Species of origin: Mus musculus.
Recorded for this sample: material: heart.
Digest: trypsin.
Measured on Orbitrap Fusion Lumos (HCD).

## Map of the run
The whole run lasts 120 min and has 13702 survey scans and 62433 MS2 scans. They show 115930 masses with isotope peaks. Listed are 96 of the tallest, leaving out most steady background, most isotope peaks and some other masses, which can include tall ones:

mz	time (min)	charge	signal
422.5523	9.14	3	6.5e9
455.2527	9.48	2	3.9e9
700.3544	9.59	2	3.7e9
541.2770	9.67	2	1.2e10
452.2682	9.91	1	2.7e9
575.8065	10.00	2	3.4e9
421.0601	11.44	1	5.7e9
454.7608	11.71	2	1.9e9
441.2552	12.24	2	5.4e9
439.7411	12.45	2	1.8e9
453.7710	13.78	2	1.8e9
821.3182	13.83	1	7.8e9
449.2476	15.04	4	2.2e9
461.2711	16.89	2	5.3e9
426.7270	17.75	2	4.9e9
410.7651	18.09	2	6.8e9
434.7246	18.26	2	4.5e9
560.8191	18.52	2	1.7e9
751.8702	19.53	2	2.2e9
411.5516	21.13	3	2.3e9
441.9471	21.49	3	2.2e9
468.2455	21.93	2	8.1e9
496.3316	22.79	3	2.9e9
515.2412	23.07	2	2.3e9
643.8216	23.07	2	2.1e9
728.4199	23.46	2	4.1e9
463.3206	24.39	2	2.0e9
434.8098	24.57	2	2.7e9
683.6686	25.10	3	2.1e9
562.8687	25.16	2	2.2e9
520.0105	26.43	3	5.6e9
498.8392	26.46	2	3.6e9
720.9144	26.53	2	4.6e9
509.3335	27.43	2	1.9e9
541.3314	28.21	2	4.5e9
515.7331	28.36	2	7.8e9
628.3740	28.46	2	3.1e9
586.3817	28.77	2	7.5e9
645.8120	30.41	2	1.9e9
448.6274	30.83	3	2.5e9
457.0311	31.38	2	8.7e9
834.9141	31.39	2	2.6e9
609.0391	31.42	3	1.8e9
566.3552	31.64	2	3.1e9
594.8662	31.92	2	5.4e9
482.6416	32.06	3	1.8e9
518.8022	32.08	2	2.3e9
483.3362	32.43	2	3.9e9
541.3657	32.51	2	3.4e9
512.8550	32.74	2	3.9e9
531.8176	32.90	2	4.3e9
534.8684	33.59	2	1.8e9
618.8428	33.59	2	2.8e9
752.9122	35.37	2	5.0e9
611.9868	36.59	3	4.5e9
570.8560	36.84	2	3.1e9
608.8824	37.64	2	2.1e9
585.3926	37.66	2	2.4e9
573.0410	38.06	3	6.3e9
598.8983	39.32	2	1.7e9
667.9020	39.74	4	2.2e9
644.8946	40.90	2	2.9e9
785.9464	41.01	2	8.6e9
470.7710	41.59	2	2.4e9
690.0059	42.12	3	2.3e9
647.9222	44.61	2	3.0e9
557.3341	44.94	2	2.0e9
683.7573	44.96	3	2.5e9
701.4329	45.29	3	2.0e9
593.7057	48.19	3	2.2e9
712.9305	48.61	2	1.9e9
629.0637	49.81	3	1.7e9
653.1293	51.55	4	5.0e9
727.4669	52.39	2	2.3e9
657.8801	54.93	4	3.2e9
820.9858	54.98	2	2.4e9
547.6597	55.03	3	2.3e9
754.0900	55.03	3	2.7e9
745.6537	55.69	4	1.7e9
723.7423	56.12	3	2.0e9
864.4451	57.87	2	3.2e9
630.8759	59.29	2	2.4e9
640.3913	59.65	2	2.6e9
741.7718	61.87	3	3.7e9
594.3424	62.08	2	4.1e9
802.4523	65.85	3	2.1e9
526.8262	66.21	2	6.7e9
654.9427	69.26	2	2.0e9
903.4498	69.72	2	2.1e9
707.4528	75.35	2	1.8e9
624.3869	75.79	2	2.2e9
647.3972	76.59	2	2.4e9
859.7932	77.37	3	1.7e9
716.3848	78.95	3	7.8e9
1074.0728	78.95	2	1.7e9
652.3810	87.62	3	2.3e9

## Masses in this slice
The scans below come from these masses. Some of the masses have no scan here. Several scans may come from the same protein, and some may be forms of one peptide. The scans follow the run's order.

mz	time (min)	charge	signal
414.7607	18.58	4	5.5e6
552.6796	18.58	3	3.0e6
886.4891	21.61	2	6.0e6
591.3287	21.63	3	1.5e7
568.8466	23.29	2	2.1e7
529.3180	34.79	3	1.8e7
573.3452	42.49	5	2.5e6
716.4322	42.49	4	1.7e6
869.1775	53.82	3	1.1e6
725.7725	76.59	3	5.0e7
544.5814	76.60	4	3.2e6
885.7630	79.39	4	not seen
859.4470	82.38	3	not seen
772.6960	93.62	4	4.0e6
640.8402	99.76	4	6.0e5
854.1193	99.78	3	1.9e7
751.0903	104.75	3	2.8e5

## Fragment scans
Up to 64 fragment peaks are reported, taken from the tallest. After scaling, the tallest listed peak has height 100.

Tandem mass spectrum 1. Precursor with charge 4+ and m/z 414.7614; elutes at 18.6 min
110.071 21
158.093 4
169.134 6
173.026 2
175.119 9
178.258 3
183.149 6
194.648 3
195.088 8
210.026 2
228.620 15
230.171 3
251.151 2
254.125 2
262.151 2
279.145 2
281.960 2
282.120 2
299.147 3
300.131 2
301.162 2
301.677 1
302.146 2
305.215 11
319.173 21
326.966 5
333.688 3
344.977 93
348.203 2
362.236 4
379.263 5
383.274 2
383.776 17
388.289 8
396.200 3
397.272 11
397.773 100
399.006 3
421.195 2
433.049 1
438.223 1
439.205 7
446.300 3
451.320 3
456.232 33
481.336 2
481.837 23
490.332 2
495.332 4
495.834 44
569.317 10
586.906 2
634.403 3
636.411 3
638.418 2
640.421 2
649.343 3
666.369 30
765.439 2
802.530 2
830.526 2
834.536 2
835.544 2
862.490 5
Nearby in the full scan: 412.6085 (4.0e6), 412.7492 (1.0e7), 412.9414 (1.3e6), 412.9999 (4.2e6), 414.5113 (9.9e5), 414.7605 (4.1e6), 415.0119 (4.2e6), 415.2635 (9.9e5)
Candidate: (+304.21)-GK(+304.21)PVPIHGSR, probability 99%
Protein: 2',3'-cyclic-nucleotide 3'-phosphodiesterase (Cnp, P16330)
Peak assignments:
110.071 21 Imm-H
158.093 4 y1-NH3
169.134 6 unknown
173.026 2 unknown
175.119 9 y1
178.258 3 unknown
183.149 6 unknown
194.648 3 unknown
195.088 8 HG internal
210.026 2 unknown
228.620 15 y4++
230.171 3 unknown
251.151 2 IH internal
254.125 2 unknown
262.151 2 y2
279.145 2 unknown
281.960 2 unknown
282.120 2 HGS internal
299.147 3 unknown
300.131 2 unknown
301.162 2 y3-H2O
301.677 1 unknown
302.146 2 y3-NH3
305.215 11 tag ion
319.173 21 y3
326.966 5 unknown
333.688 3 y6++
344.977 93 unknown
348.203 2 PIH internal
362.236 4 b1
379.263 5 unknown
383.274 2 unknown
383.776 17 unknown
388.289 8 unknown
396.200 3 unknown
397.272 11 unknown
397.773 100 b2++
399.006 3 unknown
421.195 2 unknown
433.049 1 unknown
438.223 1 y4-H2O
439.205 7 y4-NH3
446.300 3 b3++
451.320 3 unknown
456.232 33 y4
481.336 2 unknown
481.837 23 unknown
490.332 2 unknown
495.332 4 unknown
495.834 44 b4++
569.317 10 y5
586.906 2 unknown
634.403 3 unknown
636.411 3 unknown
638.418 2 unknown
640.421 2 unknown
649.343 3 y6-NH3
666.369 30 y6
765.439 2 y7
802.530 2 unknown
830.526 2 unknown
834.536 2 unknown
835.544 2 unknown
862.490 5 y8

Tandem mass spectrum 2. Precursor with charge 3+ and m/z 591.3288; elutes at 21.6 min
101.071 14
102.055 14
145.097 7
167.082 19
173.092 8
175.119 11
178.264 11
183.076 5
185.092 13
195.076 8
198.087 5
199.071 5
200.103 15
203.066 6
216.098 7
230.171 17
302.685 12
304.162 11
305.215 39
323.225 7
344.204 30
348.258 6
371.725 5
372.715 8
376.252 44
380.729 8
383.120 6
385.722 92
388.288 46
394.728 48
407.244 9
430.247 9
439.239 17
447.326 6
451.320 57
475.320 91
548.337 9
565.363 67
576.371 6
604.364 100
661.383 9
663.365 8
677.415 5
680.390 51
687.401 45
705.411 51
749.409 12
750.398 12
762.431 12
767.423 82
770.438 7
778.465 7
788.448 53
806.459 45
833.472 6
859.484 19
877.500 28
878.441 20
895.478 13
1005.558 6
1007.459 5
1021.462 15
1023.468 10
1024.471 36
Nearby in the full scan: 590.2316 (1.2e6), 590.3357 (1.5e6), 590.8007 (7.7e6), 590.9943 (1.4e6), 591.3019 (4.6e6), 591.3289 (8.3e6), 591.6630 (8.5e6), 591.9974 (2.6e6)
Candidate: (+304.21)-AVETTAQSDNK(+304.21), probability 99%
Protein: V-type proton ATPase catalytic subunit A (Atp6v1a, P50516)
Peak assignments:
101.071 14 Imm-Q
102.055 14 Imm-E
145.097 7 TA-CO internal
167.082 19 unknown
173.092 8 TA internal
175.119 11 unknown
178.264 11 unknown
183.076 5 unknown
185.092 13 unknown
195.076 8 unknown
198.087 5 QS-H2O internal
199.071 5 unknown
200.103 15 AQ internal
203.066 6 SD internal
216.098 7 QS internal
230.171 17 unknown
302.685 12 unknown
304.162 11 unknown
305.215 39 tag ion
323.225 7 unknown
344.204 30 unknown
348.258 6 a1
371.725 5 unknown
372.715 8 unknown
376.252 44 b1
380.729 8 unknown
383.120 6 unknown
385.722 92 unknown
388.288 46 unknown
394.728 48 unknown
407.244 9 unknown
430.247 9 unknown
439.239 17 y5-H2O++
447.326 6 a2
451.320 57 y1
475.320 91 b2
548.337 9 y2-NH3
565.363 67 y2
576.371 6 a3
604.364 100 b3
661.383 9 unknown
663.365 8 y3-NH3
677.415 5 a4
680.390 51 y3
687.401 45 b4-H2O
705.411 51 b4
749.409 12 y4-H2O
750.398 12 y4-NH3
762.431 12 unknown
767.423 82 y4
770.438 7 unknown
778.465 7 a5
788.448 53 b5-H2O
806.459 45 b5
833.472 6 unknown
859.484 19 b6-H2O
877.500 28 b6
878.441 20 unknown
895.478 13 y5
1005.558 6 b7
1007.459 5 unknown
1021.462 15 unknown
1023.468 10 unknown
1024.471 36 unknown

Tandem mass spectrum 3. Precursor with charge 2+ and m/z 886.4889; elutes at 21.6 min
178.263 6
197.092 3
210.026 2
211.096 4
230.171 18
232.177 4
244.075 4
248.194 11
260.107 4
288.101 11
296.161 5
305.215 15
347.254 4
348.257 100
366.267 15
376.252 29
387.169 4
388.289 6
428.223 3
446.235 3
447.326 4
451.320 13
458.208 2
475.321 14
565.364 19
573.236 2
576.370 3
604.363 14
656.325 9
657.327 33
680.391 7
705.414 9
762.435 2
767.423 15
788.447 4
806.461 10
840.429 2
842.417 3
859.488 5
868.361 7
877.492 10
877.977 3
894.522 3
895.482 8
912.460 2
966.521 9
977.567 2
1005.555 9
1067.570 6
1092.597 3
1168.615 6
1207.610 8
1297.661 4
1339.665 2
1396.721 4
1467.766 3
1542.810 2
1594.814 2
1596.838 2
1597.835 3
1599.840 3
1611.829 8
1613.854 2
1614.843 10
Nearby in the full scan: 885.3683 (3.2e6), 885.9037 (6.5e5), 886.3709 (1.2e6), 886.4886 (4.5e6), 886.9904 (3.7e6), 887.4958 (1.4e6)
The same neutral mass as scan 2, in a different charge state and at about the same time. Shared peaks include that scan's b5, b6, b7, y1, y2, y3, y4 and y5.
Candidate: (+304.21)-AVETTAQSDNK(+304.21), probability 99%
Protein: V-type proton ATPase catalytic subunit A (Atp6v1a, P50516)
Peak assignments:
178.263 6 unknown
197.092 3 unknown
210.026 2 unknown
211.096 4 unknown
230.171 18 unknown
232.177 4 unknown
244.075 4 unknown
248.194 11 unknown
260.107 4 unknown
288.101 11 unknown
296.161 5 unknown
305.215 15 tag ion
347.254 4 unknown
348.257 100 a1
366.267 15 unknown
376.252 29 b1
387.169 4 unknown
388.289 6 unknown
428.223 3 unknown
446.235 3 unknown
447.326 4 a2
451.320 13 y1
458.208 2 unknown
475.321 14 b2
565.364 19 y2
573.236 2 unknown
576.370 3 a3
604.363 14 b3
656.325 9 unknown
657.327 33 unknown
680.391 7 y3
705.414 9 b4
762.435 2 unknown
767.423 15 y4
788.447 4 b5-H2O
806.461 10 b5
840.429 2 unknown
842.417 3 unknown
859.488 5 b6-H2O
868.361 7 unknown
877.492 10 b6
877.977 3 prec-NH3++
894.522 3 unknown
895.482 8 y5
912.460 2 unknown
966.521 9 y6
977.567 2 a7
1005.555 9 b7
1067.570 6 y7
1092.597 3 b8
1168.615 6 y8
1207.610 8 b9
1297.661 4 y9
1339.665 2 unknown
1396.721 4 y10
1467.766 3 unknown
1542.810 2 unknown
1594.814 2 unknown
1596.838 2 unknown
1597.835 3 unknown
1599.840 3 unknown
1611.829 8 unknown
1613.854 2 unknown
1614.843 10 unknown

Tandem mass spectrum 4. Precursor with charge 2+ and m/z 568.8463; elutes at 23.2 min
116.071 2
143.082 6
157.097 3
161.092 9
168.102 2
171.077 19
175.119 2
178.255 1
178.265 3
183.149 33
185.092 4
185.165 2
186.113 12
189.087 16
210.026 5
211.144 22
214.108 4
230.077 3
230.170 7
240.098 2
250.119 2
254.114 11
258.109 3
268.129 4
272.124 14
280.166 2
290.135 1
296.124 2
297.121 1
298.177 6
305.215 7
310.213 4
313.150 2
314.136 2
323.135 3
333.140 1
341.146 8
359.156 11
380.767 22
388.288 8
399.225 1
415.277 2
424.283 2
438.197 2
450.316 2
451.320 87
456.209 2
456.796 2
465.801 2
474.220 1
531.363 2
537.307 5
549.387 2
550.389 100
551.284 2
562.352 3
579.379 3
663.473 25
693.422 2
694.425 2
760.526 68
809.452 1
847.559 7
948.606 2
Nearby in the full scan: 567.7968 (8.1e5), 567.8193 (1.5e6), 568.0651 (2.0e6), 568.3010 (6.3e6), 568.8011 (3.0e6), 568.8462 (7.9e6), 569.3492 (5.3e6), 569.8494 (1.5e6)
Candidate: TSTSPIVK(+304.21), probability 99%
Protein: Immunoglobulin kappa constant (Igkc, P01837)
Peak assignments:
116.071 2 unknown
143.082 6 unknown
157.097 3 SP-CO internal
161.092 9 a2
168.102 2 unknown
171.077 19 b2-H2O
175.119 2 unknown
178.255 1 unknown
178.265 3 unknown
183.149 33 PI-CO internal
185.092 4 SP internal
185.165 2 unknown
186.113 12 unknown
189.087 16 b2
210.026 5 unknown
211.144 22 PI internal
214.108 4 unknown
230.077 3 unknown
230.170 7 unknown
240.098 2 unknown
250.119 2 unknown
254.114 11 unknown
258.109 3 unknown
268.129 4 unknown
272.124 14 b3-H2O
280.166 2 SPI-H2O internal
290.135 1 b3
296.124 2 unknown
297.121 1 unknown
298.177 6 SPI internal
305.215 7 tag ion
310.213 4 PIV internal
313.150 2 unknown
314.136 2 unknown
323.135 3 unknown
333.140 1 unknown
341.146 8 unknown
359.156 11 b4-H2O
380.767 22 y4++
388.288 8 unknown
399.225 1 TSPI internal
415.277 2 y5-H2O++
424.283 2 y5++
438.197 2 unknown
450.316 2 unknown
451.320 87 y1
456.209 2 b5-H2O
456.796 2 unknown
465.801 2 y6-H2O++
474.220 1 b5
531.363 2 unknown
537.307 5 unknown
549.387 2 unknown
550.389 100 y2
551.284 2 unknown
562.352 3 unknown
579.379 3 unknown
663.473 25 y3
693.422 2 unknown
694.425 2 unknown
760.526 68 y4
809.452 1 unknown
847.559 7 y5
948.606 2 y6

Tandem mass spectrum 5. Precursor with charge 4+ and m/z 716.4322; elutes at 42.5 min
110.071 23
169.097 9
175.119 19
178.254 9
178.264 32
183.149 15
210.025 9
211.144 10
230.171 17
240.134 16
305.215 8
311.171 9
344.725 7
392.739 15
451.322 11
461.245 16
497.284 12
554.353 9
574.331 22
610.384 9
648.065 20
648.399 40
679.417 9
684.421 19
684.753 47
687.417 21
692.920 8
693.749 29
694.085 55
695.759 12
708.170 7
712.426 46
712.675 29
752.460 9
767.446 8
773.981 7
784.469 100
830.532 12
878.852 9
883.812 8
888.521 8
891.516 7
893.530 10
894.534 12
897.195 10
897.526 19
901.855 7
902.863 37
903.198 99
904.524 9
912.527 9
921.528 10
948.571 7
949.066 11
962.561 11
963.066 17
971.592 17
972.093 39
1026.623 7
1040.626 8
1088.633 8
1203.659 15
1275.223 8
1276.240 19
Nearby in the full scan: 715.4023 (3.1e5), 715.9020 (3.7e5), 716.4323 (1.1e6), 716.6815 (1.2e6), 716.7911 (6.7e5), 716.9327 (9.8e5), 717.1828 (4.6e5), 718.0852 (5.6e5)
Candidate: (+304.21)-QVRPVTEK(+304.21)LPANHPLLTGQR, probability 90%
Protein: V-type proton ATPase catalytic subunit A (Atp6v1a, P50516)
Peak assignments:
110.071 23 Imm-H
169.097 9 unknown
175.119 19 y1
178.254 9 unknown
178.264 32 unknown
183.149 15 unknown
210.025 9 unknown
211.144 10 unknown
230.171 17 unknown
240.134 16 unknown
305.215 8 tag ion
311.171 9 unknown
344.725 7 b3++
392.739 15 y7++
451.322 11 unknown
461.245 16 y4
497.284 12 unknown
554.353 9 unknown
574.331 22 y5
610.384 9 unknown
648.065 20 b12+++
648.399 40 b12+++ 13C
679.417 9 unknown
684.421 19 unknown
684.753 47 unknown
687.417 21 y6
692.920 8 unknown
693.749 29 b13+++
694.085 55 b13+++ 13C
695.759 12 unknown
708.170 7 unknown
712.426 46 unknown
712.675 29 unknown
752.460 9 unknown
767.446 8 y7-NH3
773.981 7 b8++
784.469 100 y7
830.532 12 b9++
878.852 9 unknown
883.812 8 unknown
888.521 8 unknown
891.516 7 unknown
893.530 10 unknown
894.534 12 unknown
897.195 10 unknown
897.526 19 unknown
901.855 7 unknown
902.863 37 unknown
903.198 99 unknown
904.524 9 unknown
912.527 9 unknown
921.528 10 y8
948.571 7 unknown
949.066 11 unknown
962.561 11 unknown
963.066 17 unknown
971.592 17 b12++
972.093 39 unknown
1026.623 7 unknown
1040.626 8 unknown
1088.633 8 unknown
1203.659 15 y11
1275.223 8 unknown
1276.240 19 unknown

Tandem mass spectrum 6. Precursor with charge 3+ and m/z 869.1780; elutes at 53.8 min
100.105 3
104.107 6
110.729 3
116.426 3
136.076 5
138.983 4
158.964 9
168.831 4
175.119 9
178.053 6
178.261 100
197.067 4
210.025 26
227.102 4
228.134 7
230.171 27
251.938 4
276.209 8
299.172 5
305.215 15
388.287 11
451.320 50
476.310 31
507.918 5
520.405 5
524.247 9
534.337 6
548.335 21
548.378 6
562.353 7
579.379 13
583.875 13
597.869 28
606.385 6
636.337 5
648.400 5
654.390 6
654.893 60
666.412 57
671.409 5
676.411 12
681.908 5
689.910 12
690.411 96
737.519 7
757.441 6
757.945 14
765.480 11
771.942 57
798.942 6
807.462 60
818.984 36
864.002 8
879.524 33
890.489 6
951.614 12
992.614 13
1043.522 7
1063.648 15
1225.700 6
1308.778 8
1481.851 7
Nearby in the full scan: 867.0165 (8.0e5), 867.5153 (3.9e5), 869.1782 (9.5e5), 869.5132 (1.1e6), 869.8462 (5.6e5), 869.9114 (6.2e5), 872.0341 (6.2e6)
Candidate: (+304.21)-K(+304.21)VDGSVNAYAINVSQK(+304.21), probability 99%
Protein: U4/U6.U5 small nuclear ribonucleoprotein 27 kDa protein (Snrnp27, Q8K194)
Peak assignments:
100.105 3 unknown
104.107 6 unknown
110.729 3 unknown
116.426 3 unknown
136.076 5 Imm-Y
138.983 4 unknown
158.964 9 unknown
168.831 4 unknown
175.119 9 unknown
178.053 6 unknown
178.261 100 unknown
197.067 4 unknown
210.025 26 unknown
227.102 4 unknown
228.134 7 IN internal
230.171 27 unknown
251.938 4 unknown
276.209 8 unknown
299.172 5 AIN internal
305.215 15 tag ion
388.287 11 unknown
451.320 50 y1
476.310 31 b3++
507.918 5 unknown
520.405 5 unknown
524.247 9 unknown
534.337 6 unknown
548.335 21 b5++
548.378 6 unknown
562.353 7 y2-NH3
579.379 13 y2
583.875 13 unknown
597.869 28 b6++
606.385 6 unknown
636.337 5 unknown
648.400 5 y3-H2O
654.390 6 unknown
654.893 60 b7++
666.412 57 y3
671.409 5 unknown
676.411 12 unknown
681.908 5 unknown
689.910 12 unknown
690.411 96 b8++
737.519 7 b1
757.441 6 unknown
757.945 14 unknown
765.480 11 y4
771.942 57 b9++
798.942 6 b10-NH3++
807.462 60 b10++
818.984 36 unknown
864.002 8 b11++
879.524 33 y5
890.489 6 unknown
951.614 12 b3
992.614 13 y6
1043.522 7 unknown
1063.648 15 y7
1225.700 6 unknown
1308.778 8 b7
1481.851 7 unknown

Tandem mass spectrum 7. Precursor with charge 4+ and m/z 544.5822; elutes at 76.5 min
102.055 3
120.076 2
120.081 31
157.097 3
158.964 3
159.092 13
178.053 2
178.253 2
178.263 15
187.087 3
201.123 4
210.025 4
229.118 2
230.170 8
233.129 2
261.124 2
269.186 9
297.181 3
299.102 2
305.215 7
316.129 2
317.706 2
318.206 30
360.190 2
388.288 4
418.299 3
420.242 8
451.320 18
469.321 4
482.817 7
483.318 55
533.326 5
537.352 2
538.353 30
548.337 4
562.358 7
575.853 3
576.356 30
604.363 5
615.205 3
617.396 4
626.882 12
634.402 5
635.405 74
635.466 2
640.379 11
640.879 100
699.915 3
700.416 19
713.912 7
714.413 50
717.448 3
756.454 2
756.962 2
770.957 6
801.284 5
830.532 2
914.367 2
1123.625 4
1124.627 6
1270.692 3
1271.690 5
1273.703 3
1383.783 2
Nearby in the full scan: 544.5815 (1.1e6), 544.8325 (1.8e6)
Candidate: (+304.21)-DIK(+304.21)WEFIPSK(+304.21), probability 99%
Protein: V-type proton ATPase catalytic subunit A (Atp6v1a, P50516)
Peak assignments:
102.055 3 Imm-E
120.076 2 unknown
120.081 31 Imm-F
157.097 3 unknown
158.964 3 unknown
159.092 13 Imm-W
178.053 2 unknown
178.253 2 unknown
178.263 15 unknown
187.087 3 unknown
201.123 4 unknown
210.025 4 unknown
229.118 2 unknown
230.170 8 unknown
233.129 2 unknown
261.124 2 unknown
269.186 9 unknown
297.181 3 unknown
299.102 2 unknown
305.215 7 tag ion
316.129 2 WE internal
317.706 2 unknown
318.206 30 y3++
360.190 2 unknown
388.288 4 unknown
418.299 3 unknown
420.242 8 b1
451.320 18 y1
469.321 4 unknown
482.817 7 unknown
483.318 55 b3++
533.326 5 b2
537.352 2 unknown
538.353 30 y2
548.337 4 y8+++
562.358 7 unknown
575.853 3 unknown
576.356 30 b4++
604.363 5 unknown
615.205 3 unknown
617.396 4 y3-H2O
626.882 12 unknown
634.402 5 unknown
635.405 74 y3
635.466 2 unknown
640.379 11 unknown
640.879 100 b5++
699.915 3 unknown
700.416 19 unknown
713.912 7 unknown
714.413 50 b6++
717.448 3 unknown
756.454 2 unknown
756.962 2 unknown
770.957 6 b7++
801.284 5 unknown
830.532 2 unknown
914.367 2 unknown
1123.625 4 unknown
1124.627 6 unknown
1270.692 3 unknown
1271.690 5 unknown
1273.703 3 unknown
1383.783 2 unknown

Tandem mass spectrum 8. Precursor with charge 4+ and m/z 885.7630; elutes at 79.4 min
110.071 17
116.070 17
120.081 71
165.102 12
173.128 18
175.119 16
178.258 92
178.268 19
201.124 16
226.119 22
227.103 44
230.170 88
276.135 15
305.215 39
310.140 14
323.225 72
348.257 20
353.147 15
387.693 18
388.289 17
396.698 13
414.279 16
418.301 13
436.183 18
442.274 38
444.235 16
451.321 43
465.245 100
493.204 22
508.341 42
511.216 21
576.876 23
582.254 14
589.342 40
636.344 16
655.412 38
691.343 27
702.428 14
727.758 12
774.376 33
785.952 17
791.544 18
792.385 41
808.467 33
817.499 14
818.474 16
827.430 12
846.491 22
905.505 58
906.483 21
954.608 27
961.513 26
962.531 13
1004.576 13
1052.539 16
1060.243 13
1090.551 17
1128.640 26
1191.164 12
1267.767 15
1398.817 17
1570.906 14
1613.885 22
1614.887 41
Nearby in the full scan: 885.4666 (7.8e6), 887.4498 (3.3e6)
Candidate: (+304.21)-HFISGDEPK(+304.21)EK(+304.21)LELVSYFGK(+304.21), probability 99%
Protein: 2',3'-cyclic-nucleotide 3'-phosphodiesterase (Cnp, P16330)
Peak assignments:
110.071 17 Imm-H
116.070 17 unknown
120.081 71 Imm-F
165.102 12 unknown
173.128 18 unknown
175.119 16 unknown
178.258 92 unknown
178.268 19 unknown
201.124 16 unknown
226.119 22 unknown
227.103 44 unknown
230.170 88 unknown
276.135 15 unknown
305.215 39 tag ion
310.140 14 unknown
323.225 72 unknown
348.257 20 unknown
353.147 15 unknown
387.693 18 unknown
388.289 17 unknown
396.698 13 unknown
414.279 16 a1
418.301 13 unknown
436.183 18 unknown
442.274 38 b1
444.235 16 unknown
451.321 43 y1
465.245 100 unknown
493.204 22 unknown
508.341 42 y2
511.216 21 unknown
576.876 23 unknown
582.254 14 unknown
589.342 40 b2
636.344 16 unknown
655.412 38 y3
691.343 27 unknown
702.428 14 b3
727.758 12 b11+++
774.376 33 unknown
785.952 17 unknown
791.544 18 unknown
792.385 41 unknown
808.467 33 b13+++
817.499 14 y13+++
818.474 16 y4
827.430 12 unknown
846.491 22 b5
905.505 58 y5
906.483 21 unknown
954.608 27 unknown
961.513 26 b6
962.531 13 unknown
1004.576 13 y6
1052.539 16 unknown
1060.243 13 unknown
1090.551 17 b7
1128.640 26 unknown
1191.164 12 unknown
1267.767 15 unknown
1398.817 17 unknown
1570.906 14 unknown
1613.885 22 unknown
1614.887 41 unknown

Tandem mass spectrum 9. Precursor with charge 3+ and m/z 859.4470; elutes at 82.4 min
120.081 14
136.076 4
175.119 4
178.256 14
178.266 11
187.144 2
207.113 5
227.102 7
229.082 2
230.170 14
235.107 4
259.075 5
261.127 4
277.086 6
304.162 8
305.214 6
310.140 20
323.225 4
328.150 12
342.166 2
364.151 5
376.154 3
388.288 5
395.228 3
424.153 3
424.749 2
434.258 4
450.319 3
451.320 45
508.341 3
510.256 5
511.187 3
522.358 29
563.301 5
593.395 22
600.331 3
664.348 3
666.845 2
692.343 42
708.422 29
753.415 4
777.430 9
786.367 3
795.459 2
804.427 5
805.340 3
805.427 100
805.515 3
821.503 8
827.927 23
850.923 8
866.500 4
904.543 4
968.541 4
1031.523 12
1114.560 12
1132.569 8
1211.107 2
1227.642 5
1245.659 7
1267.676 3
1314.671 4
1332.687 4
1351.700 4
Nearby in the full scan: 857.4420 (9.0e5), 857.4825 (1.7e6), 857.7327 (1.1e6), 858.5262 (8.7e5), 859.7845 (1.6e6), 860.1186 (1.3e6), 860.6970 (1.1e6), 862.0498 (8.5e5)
Candidate: (+304.21)-EEEIPETISFEM(+15.99)LDAAK(+304.21), probability 99%
Protein: Protein FAM162A (Fam162a, Q9D6U8)
Peak assignments:
120.081 14 Imm-F
136.076 4 unknown
175.119 4 unknown
178.256 14 unknown
178.266 11 unknown
187.144 2 unknown
207.113 5 SF-CO internal
227.102 7 PE internal
229.082 2 unknown
230.170 14 unknown
235.107 4 SF internal
259.075 5 EM(+15.99)-H2O internal
261.127 4 M(+15.99)L internal
277.086 6 EM(+15.99) internal
304.162 8 unknown
305.214 6 tag ion
310.140 20 PET-H2O internal
323.225 4 unknown
328.150 12 PET internal
342.166 2 unknown
364.151 5 SFE internal
376.154 3 M(+15.99)LD internal
388.288 5 unknown
395.228 3 unknown
424.153 3 FEM(+15.99) internal
424.749 2 unknown
434.258 4 b1
450.319 3 unknown
451.320 45 y1
508.341 3 unknown
510.256 5 unknown
511.187 3 SFEM(+15.99) internal
522.358 29 y2
563.301 5 b2
593.395 22 y3
600.331 3 unknown
664.348 3 a3
666.845 2 unknown
692.343 42 b3
708.422 29 y4
753.415 4 unknown
777.430 9 a4
786.367 3 unknown
795.459 2 unknown
804.427 5 unknown
805.340 3 unknown
805.427 100 b4
805.515 3 unknown
821.503 8 y5
827.927 23 unknown
850.923 8 unknown
866.500 4 unknown
904.543 4 y6-CH4SO
968.541 4 y6
1031.523 12 b6
1114.560 12 b7-H2O
1132.569 8 b7
1211.107 2 unknown
1227.642 5 b8-H2O
1245.659 7 b8
1267.676 3 unknown
1314.671 4 b9-H2O
1332.687 4 b9
1351.700 4 unknown

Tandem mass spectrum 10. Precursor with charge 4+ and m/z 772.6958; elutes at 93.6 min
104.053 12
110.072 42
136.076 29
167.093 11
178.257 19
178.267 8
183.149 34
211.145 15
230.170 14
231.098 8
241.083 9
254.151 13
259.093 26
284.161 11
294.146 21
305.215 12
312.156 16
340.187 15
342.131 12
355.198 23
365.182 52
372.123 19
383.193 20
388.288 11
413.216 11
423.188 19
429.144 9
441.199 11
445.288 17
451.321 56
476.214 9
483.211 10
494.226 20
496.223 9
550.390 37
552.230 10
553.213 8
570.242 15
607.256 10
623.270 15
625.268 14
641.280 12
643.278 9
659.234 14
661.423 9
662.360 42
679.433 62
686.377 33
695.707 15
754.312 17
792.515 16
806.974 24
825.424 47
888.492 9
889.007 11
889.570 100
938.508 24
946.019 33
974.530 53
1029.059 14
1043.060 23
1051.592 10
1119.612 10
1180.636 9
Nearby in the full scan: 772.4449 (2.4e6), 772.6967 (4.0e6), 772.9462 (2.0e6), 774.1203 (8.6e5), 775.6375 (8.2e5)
Candidate: (+304.21)-GWNYILEK(+304.21)YDGHLPIEVK(+304.21) with an M+1 precursor, probability 99%
Protein: Nicotinamide phosphoribosyltransferase (Nampt, Q99KQ4)
Peak assignments:
104.053 12 unknown
110.072 42 Imm-H
136.076 29 Imm-Y
167.093 11 unknown
178.257 19 unknown
178.267 8 unknown
183.149 34 LP-CO internal
211.145 15 LP internal
230.170 14 unknown
231.098 8 unknown
241.083 9 unknown
254.151 13 unknown
259.093 26 unknown
284.161 11 unknown
294.146 21 unknown
305.215 12 tag ion
312.156 16 unknown
340.187 15 PIE internal
342.131 12 unknown
355.198 23 unknown
365.182 52 unknown
372.123 19 unknown
383.193 20 unknown
388.288 11 unknown
413.216 11 unknown
423.188 19 unknown
429.144 9 unknown
441.199 11 unknown
445.288 17 y5++
451.321 56 y1
476.214 9 unknown
483.211 10 unknown
494.226 20 unknown
496.223 9 unknown
550.390 37 y2
552.230 10 unknown
553.213 8 unknown
570.242 15 unknown
607.256 10 unknown
623.270 15 unknown
625.268 14 unknown
641.280 12 unknown
643.278 9 unknown
659.234 14 unknown
661.423 9 y3-H2O
662.360 42 b3
679.433 62 y3
686.377 33 unknown
695.707 15 b12+++
754.312 17 unknown
792.515 16 y4
806.974 24 b8++
825.424 47 b4
888.492 9 unknown
889.007 11 unknown
889.570 100 y5
938.508 24 b5
946.019 33 b10++
974.530 53 b11++
1029.059 14 unknown
1043.060 23 b12++
1051.592 10 b6
1119.612 10 unknown
1180.636 9 b7

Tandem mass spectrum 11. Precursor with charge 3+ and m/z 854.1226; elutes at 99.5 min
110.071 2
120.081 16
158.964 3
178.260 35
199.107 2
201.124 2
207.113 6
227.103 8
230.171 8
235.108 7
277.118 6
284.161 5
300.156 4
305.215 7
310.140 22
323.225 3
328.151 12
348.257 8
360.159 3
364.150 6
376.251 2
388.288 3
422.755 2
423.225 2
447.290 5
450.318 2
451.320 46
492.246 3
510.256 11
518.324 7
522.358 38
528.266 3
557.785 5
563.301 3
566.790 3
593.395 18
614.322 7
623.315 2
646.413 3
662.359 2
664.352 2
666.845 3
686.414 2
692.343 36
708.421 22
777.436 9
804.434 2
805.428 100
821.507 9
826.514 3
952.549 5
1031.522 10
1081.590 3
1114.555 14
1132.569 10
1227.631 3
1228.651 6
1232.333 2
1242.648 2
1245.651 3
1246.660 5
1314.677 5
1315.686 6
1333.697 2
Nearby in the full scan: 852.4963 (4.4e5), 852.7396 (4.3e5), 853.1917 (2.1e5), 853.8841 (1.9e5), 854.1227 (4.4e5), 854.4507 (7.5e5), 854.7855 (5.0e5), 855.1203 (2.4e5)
Relative to scan 9, the neutral mass is about 15.97 Da lighter. Recurring here: that scan's b6, b7, b8, y1, y2, y3, y4 and y5. Moved by the same mass: that scan's y6 to 952.549.
Candidate: (+304.21)-EEEIPETISFEMLDAAK(+304.21), probability 99%
Protein: Protein FAM162A (Fam162a, Q9D6U8)
Peak assignments:
110.071 2 unknown
120.081 16 Imm-F
158.964 3 unknown
178.260 35 unknown
199.107 2 PE-CO internal
201.124 2 IS internal
207.113 6 SF-CO internal
227.103 8 PE internal
230.171 8 unknown
235.108 7 SF internal
277.118 6 FE internal
284.161 5 unknown
300.156 4 LDA internal
305.215 7 tag ion
310.140 22 PET-H2O internal
323.225 3 unknown
328.151 12 PET internal
348.257 8 unknown
360.159 3 MLD internal
364.150 6 SFE internal
376.251 2 unknown
388.288 3 unknown
422.755 2 unknown
423.225 2 unknown
447.290 5 unknown
450.318 2 unknown
451.320 46 y1
492.246 3 unknown
510.256 11 unknown
518.324 7 unknown
522.358 38 y2
528.266 3 PETIS internal
557.785 5 unknown
563.301 3 b2
566.790 3 unknown
593.395 18 y3
614.322 7 unknown
623.315 2 unknown
646.413 3 unknown
662.359 2 unknown
664.352 2 a3
666.845 3 unknown
686.414 2 unknown
692.343 36 b3
708.421 22 y4
777.436 9 a4
804.434 2 unknown
805.428 100 b4
821.507 9 y5
826.514 3 unknown
952.549 5 y6
1031.522 10 b6
1081.590 3 y7
1114.555 14 b7-H2O
1132.569 10 b7
1227.631 3 unknown
1228.651 6 y8
1232.333 2 unknown
1242.648 2 unknown
1245.651 3 b8
1246.660 5 unknown
1314.677 5 b9-H2O
1315.686 6 y9
1333.697 2 unknown

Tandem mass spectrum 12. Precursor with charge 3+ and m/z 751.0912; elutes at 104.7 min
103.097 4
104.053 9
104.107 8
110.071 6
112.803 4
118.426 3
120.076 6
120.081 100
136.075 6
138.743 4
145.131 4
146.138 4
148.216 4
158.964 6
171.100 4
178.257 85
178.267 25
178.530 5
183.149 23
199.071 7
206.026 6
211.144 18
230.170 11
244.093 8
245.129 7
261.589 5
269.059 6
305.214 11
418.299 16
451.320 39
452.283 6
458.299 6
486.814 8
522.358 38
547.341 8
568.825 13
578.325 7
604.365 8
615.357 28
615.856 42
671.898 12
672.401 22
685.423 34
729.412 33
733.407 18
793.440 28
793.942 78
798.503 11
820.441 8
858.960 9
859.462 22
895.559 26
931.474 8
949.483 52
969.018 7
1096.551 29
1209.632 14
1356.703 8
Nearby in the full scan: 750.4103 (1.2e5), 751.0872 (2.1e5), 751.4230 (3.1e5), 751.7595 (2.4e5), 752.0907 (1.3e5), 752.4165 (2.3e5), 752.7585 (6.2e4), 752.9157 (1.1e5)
Candidate: (+304.21)-LEGESEFLFPLYAK(+304.21), probability 99%
Protein: Gamma-sarcoglycan (Sgcg, P82348)
Peak assignments:
103.097 4 unknown
104.053 9 unknown
104.107 8 unknown
110.071 6 unknown
112.803 4 unknown
118.426 3 unknown
120.076 6 unknown
120.081 100 Imm-F
136.075 6 Imm-Y
138.743 4 unknown
145.131 4 unknown
146.138 4 unknown
148.216 4 unknown
158.964 6 unknown
171.100 4 unknown
178.257 85 unknown
178.267 25 unknown
178.530 5 unknown
183.149 23 PL-CO internal
199.071 7 unknown
206.026 6 unknown
211.144 18 PL internal
230.170 11 unknown
244.093 8 unknown
245.129 7 FP internal
261.589 5 unknown
269.059 6 unknown
305.214 11 tag ion
418.299 16 b1
451.320 39 y1
452.283 6 unknown
458.299 6 unknown
486.814 8 unknown
522.358 38 y2
547.341 8 b2
568.825 13 unknown
578.325 7 unknown
604.365 8 b3
615.357 28 unknown
615.856 42 unknown
671.898 12 unknown
672.401 22 unknown
685.423 34 y3
729.412 33 unknown
733.407 18 b4
793.440 28 unknown
793.942 78 unknown
798.503 11 y4
820.441 8 b5
858.960 9 unknown
859.462 22 unknown
895.559 26 y5
931.474 8 b6-H2O
949.483 52 b6
969.018 7 unknown
1096.551 29 b7
1209.632 14 b8
1356.703 8 b9

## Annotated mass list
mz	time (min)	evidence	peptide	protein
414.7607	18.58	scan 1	(+304.21)-GK(+304.21)PVPIHGSR	Cnp
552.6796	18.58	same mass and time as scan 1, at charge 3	(+304.21)-GK(+304.21)PVPIHGSR	Cnp
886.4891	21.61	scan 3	(+304.21)-AVETTAQSDNK(+304.21)	Atp6v1a
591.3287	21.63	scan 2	(+304.21)-AVETTAQSDNK(+304.21)	Atp6v1a
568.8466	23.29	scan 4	TSTSPIVK(+304.21)	Igkc
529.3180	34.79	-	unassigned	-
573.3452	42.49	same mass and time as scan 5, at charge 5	(+304.21)-QVRPVTEK(+304.21)LPANHPLLTGQR	Atp6v1a
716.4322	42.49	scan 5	(+304.21)-QVRPVTEK(+304.21)LPANHPLLTGQR	Atp6v1a
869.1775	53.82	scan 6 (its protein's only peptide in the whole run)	(+304.21)-K(+304.21)VDGSVNAYAINVSQK(+304.21)	Snrnp27 (rests on one peptide)
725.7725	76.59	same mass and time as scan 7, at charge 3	(+304.21)-DIK(+304.21)WEFIPSK(+304.21)	Atp6v1a
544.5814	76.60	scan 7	(+304.21)-DIK(+304.21)WEFIPSK(+304.21)	Atp6v1a
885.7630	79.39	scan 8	(+304.21)-HFISGDEPK(+304.21)EK(+304.21)LELVSYFGK(+304.21)	Cnp
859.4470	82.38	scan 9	(+304.21)-EEEIPETISFEM(+15.99)LDAAK(+304.21)	Fam162a
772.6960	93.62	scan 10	(+304.21)-GWNYILEK(+304.21)YDGHLPIEVK(+304.21) with an M+1 precursor	Nampt
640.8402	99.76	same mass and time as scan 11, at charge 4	(+304.21)-EEEIPETISFEMLDAAK(+304.21)	Fam162a
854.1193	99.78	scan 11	(+304.21)-EEEIPETISFEMLDAAK(+304.21)	Fam162a
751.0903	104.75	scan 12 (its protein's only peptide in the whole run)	(+304.21)-LEGESEFLFPLYAK(+304.21)	Sgcg (rests on one peptide)

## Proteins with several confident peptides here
- Scans 1 and 8: 2 peptides of 2',3'-cyclic-nucleotide 3'-phosphodiesterase (Cnp, P16330). These scans cover residues 224-243 and 400-409 of its 420 residues.
- Scans 2, 3, 5 and 7: 3 peptides of V-type proton ATPase catalytic subunit A (Atp6v1a, P50516). These scans cover residues 130-139, 213-232 and 554-564 of its 617 residues.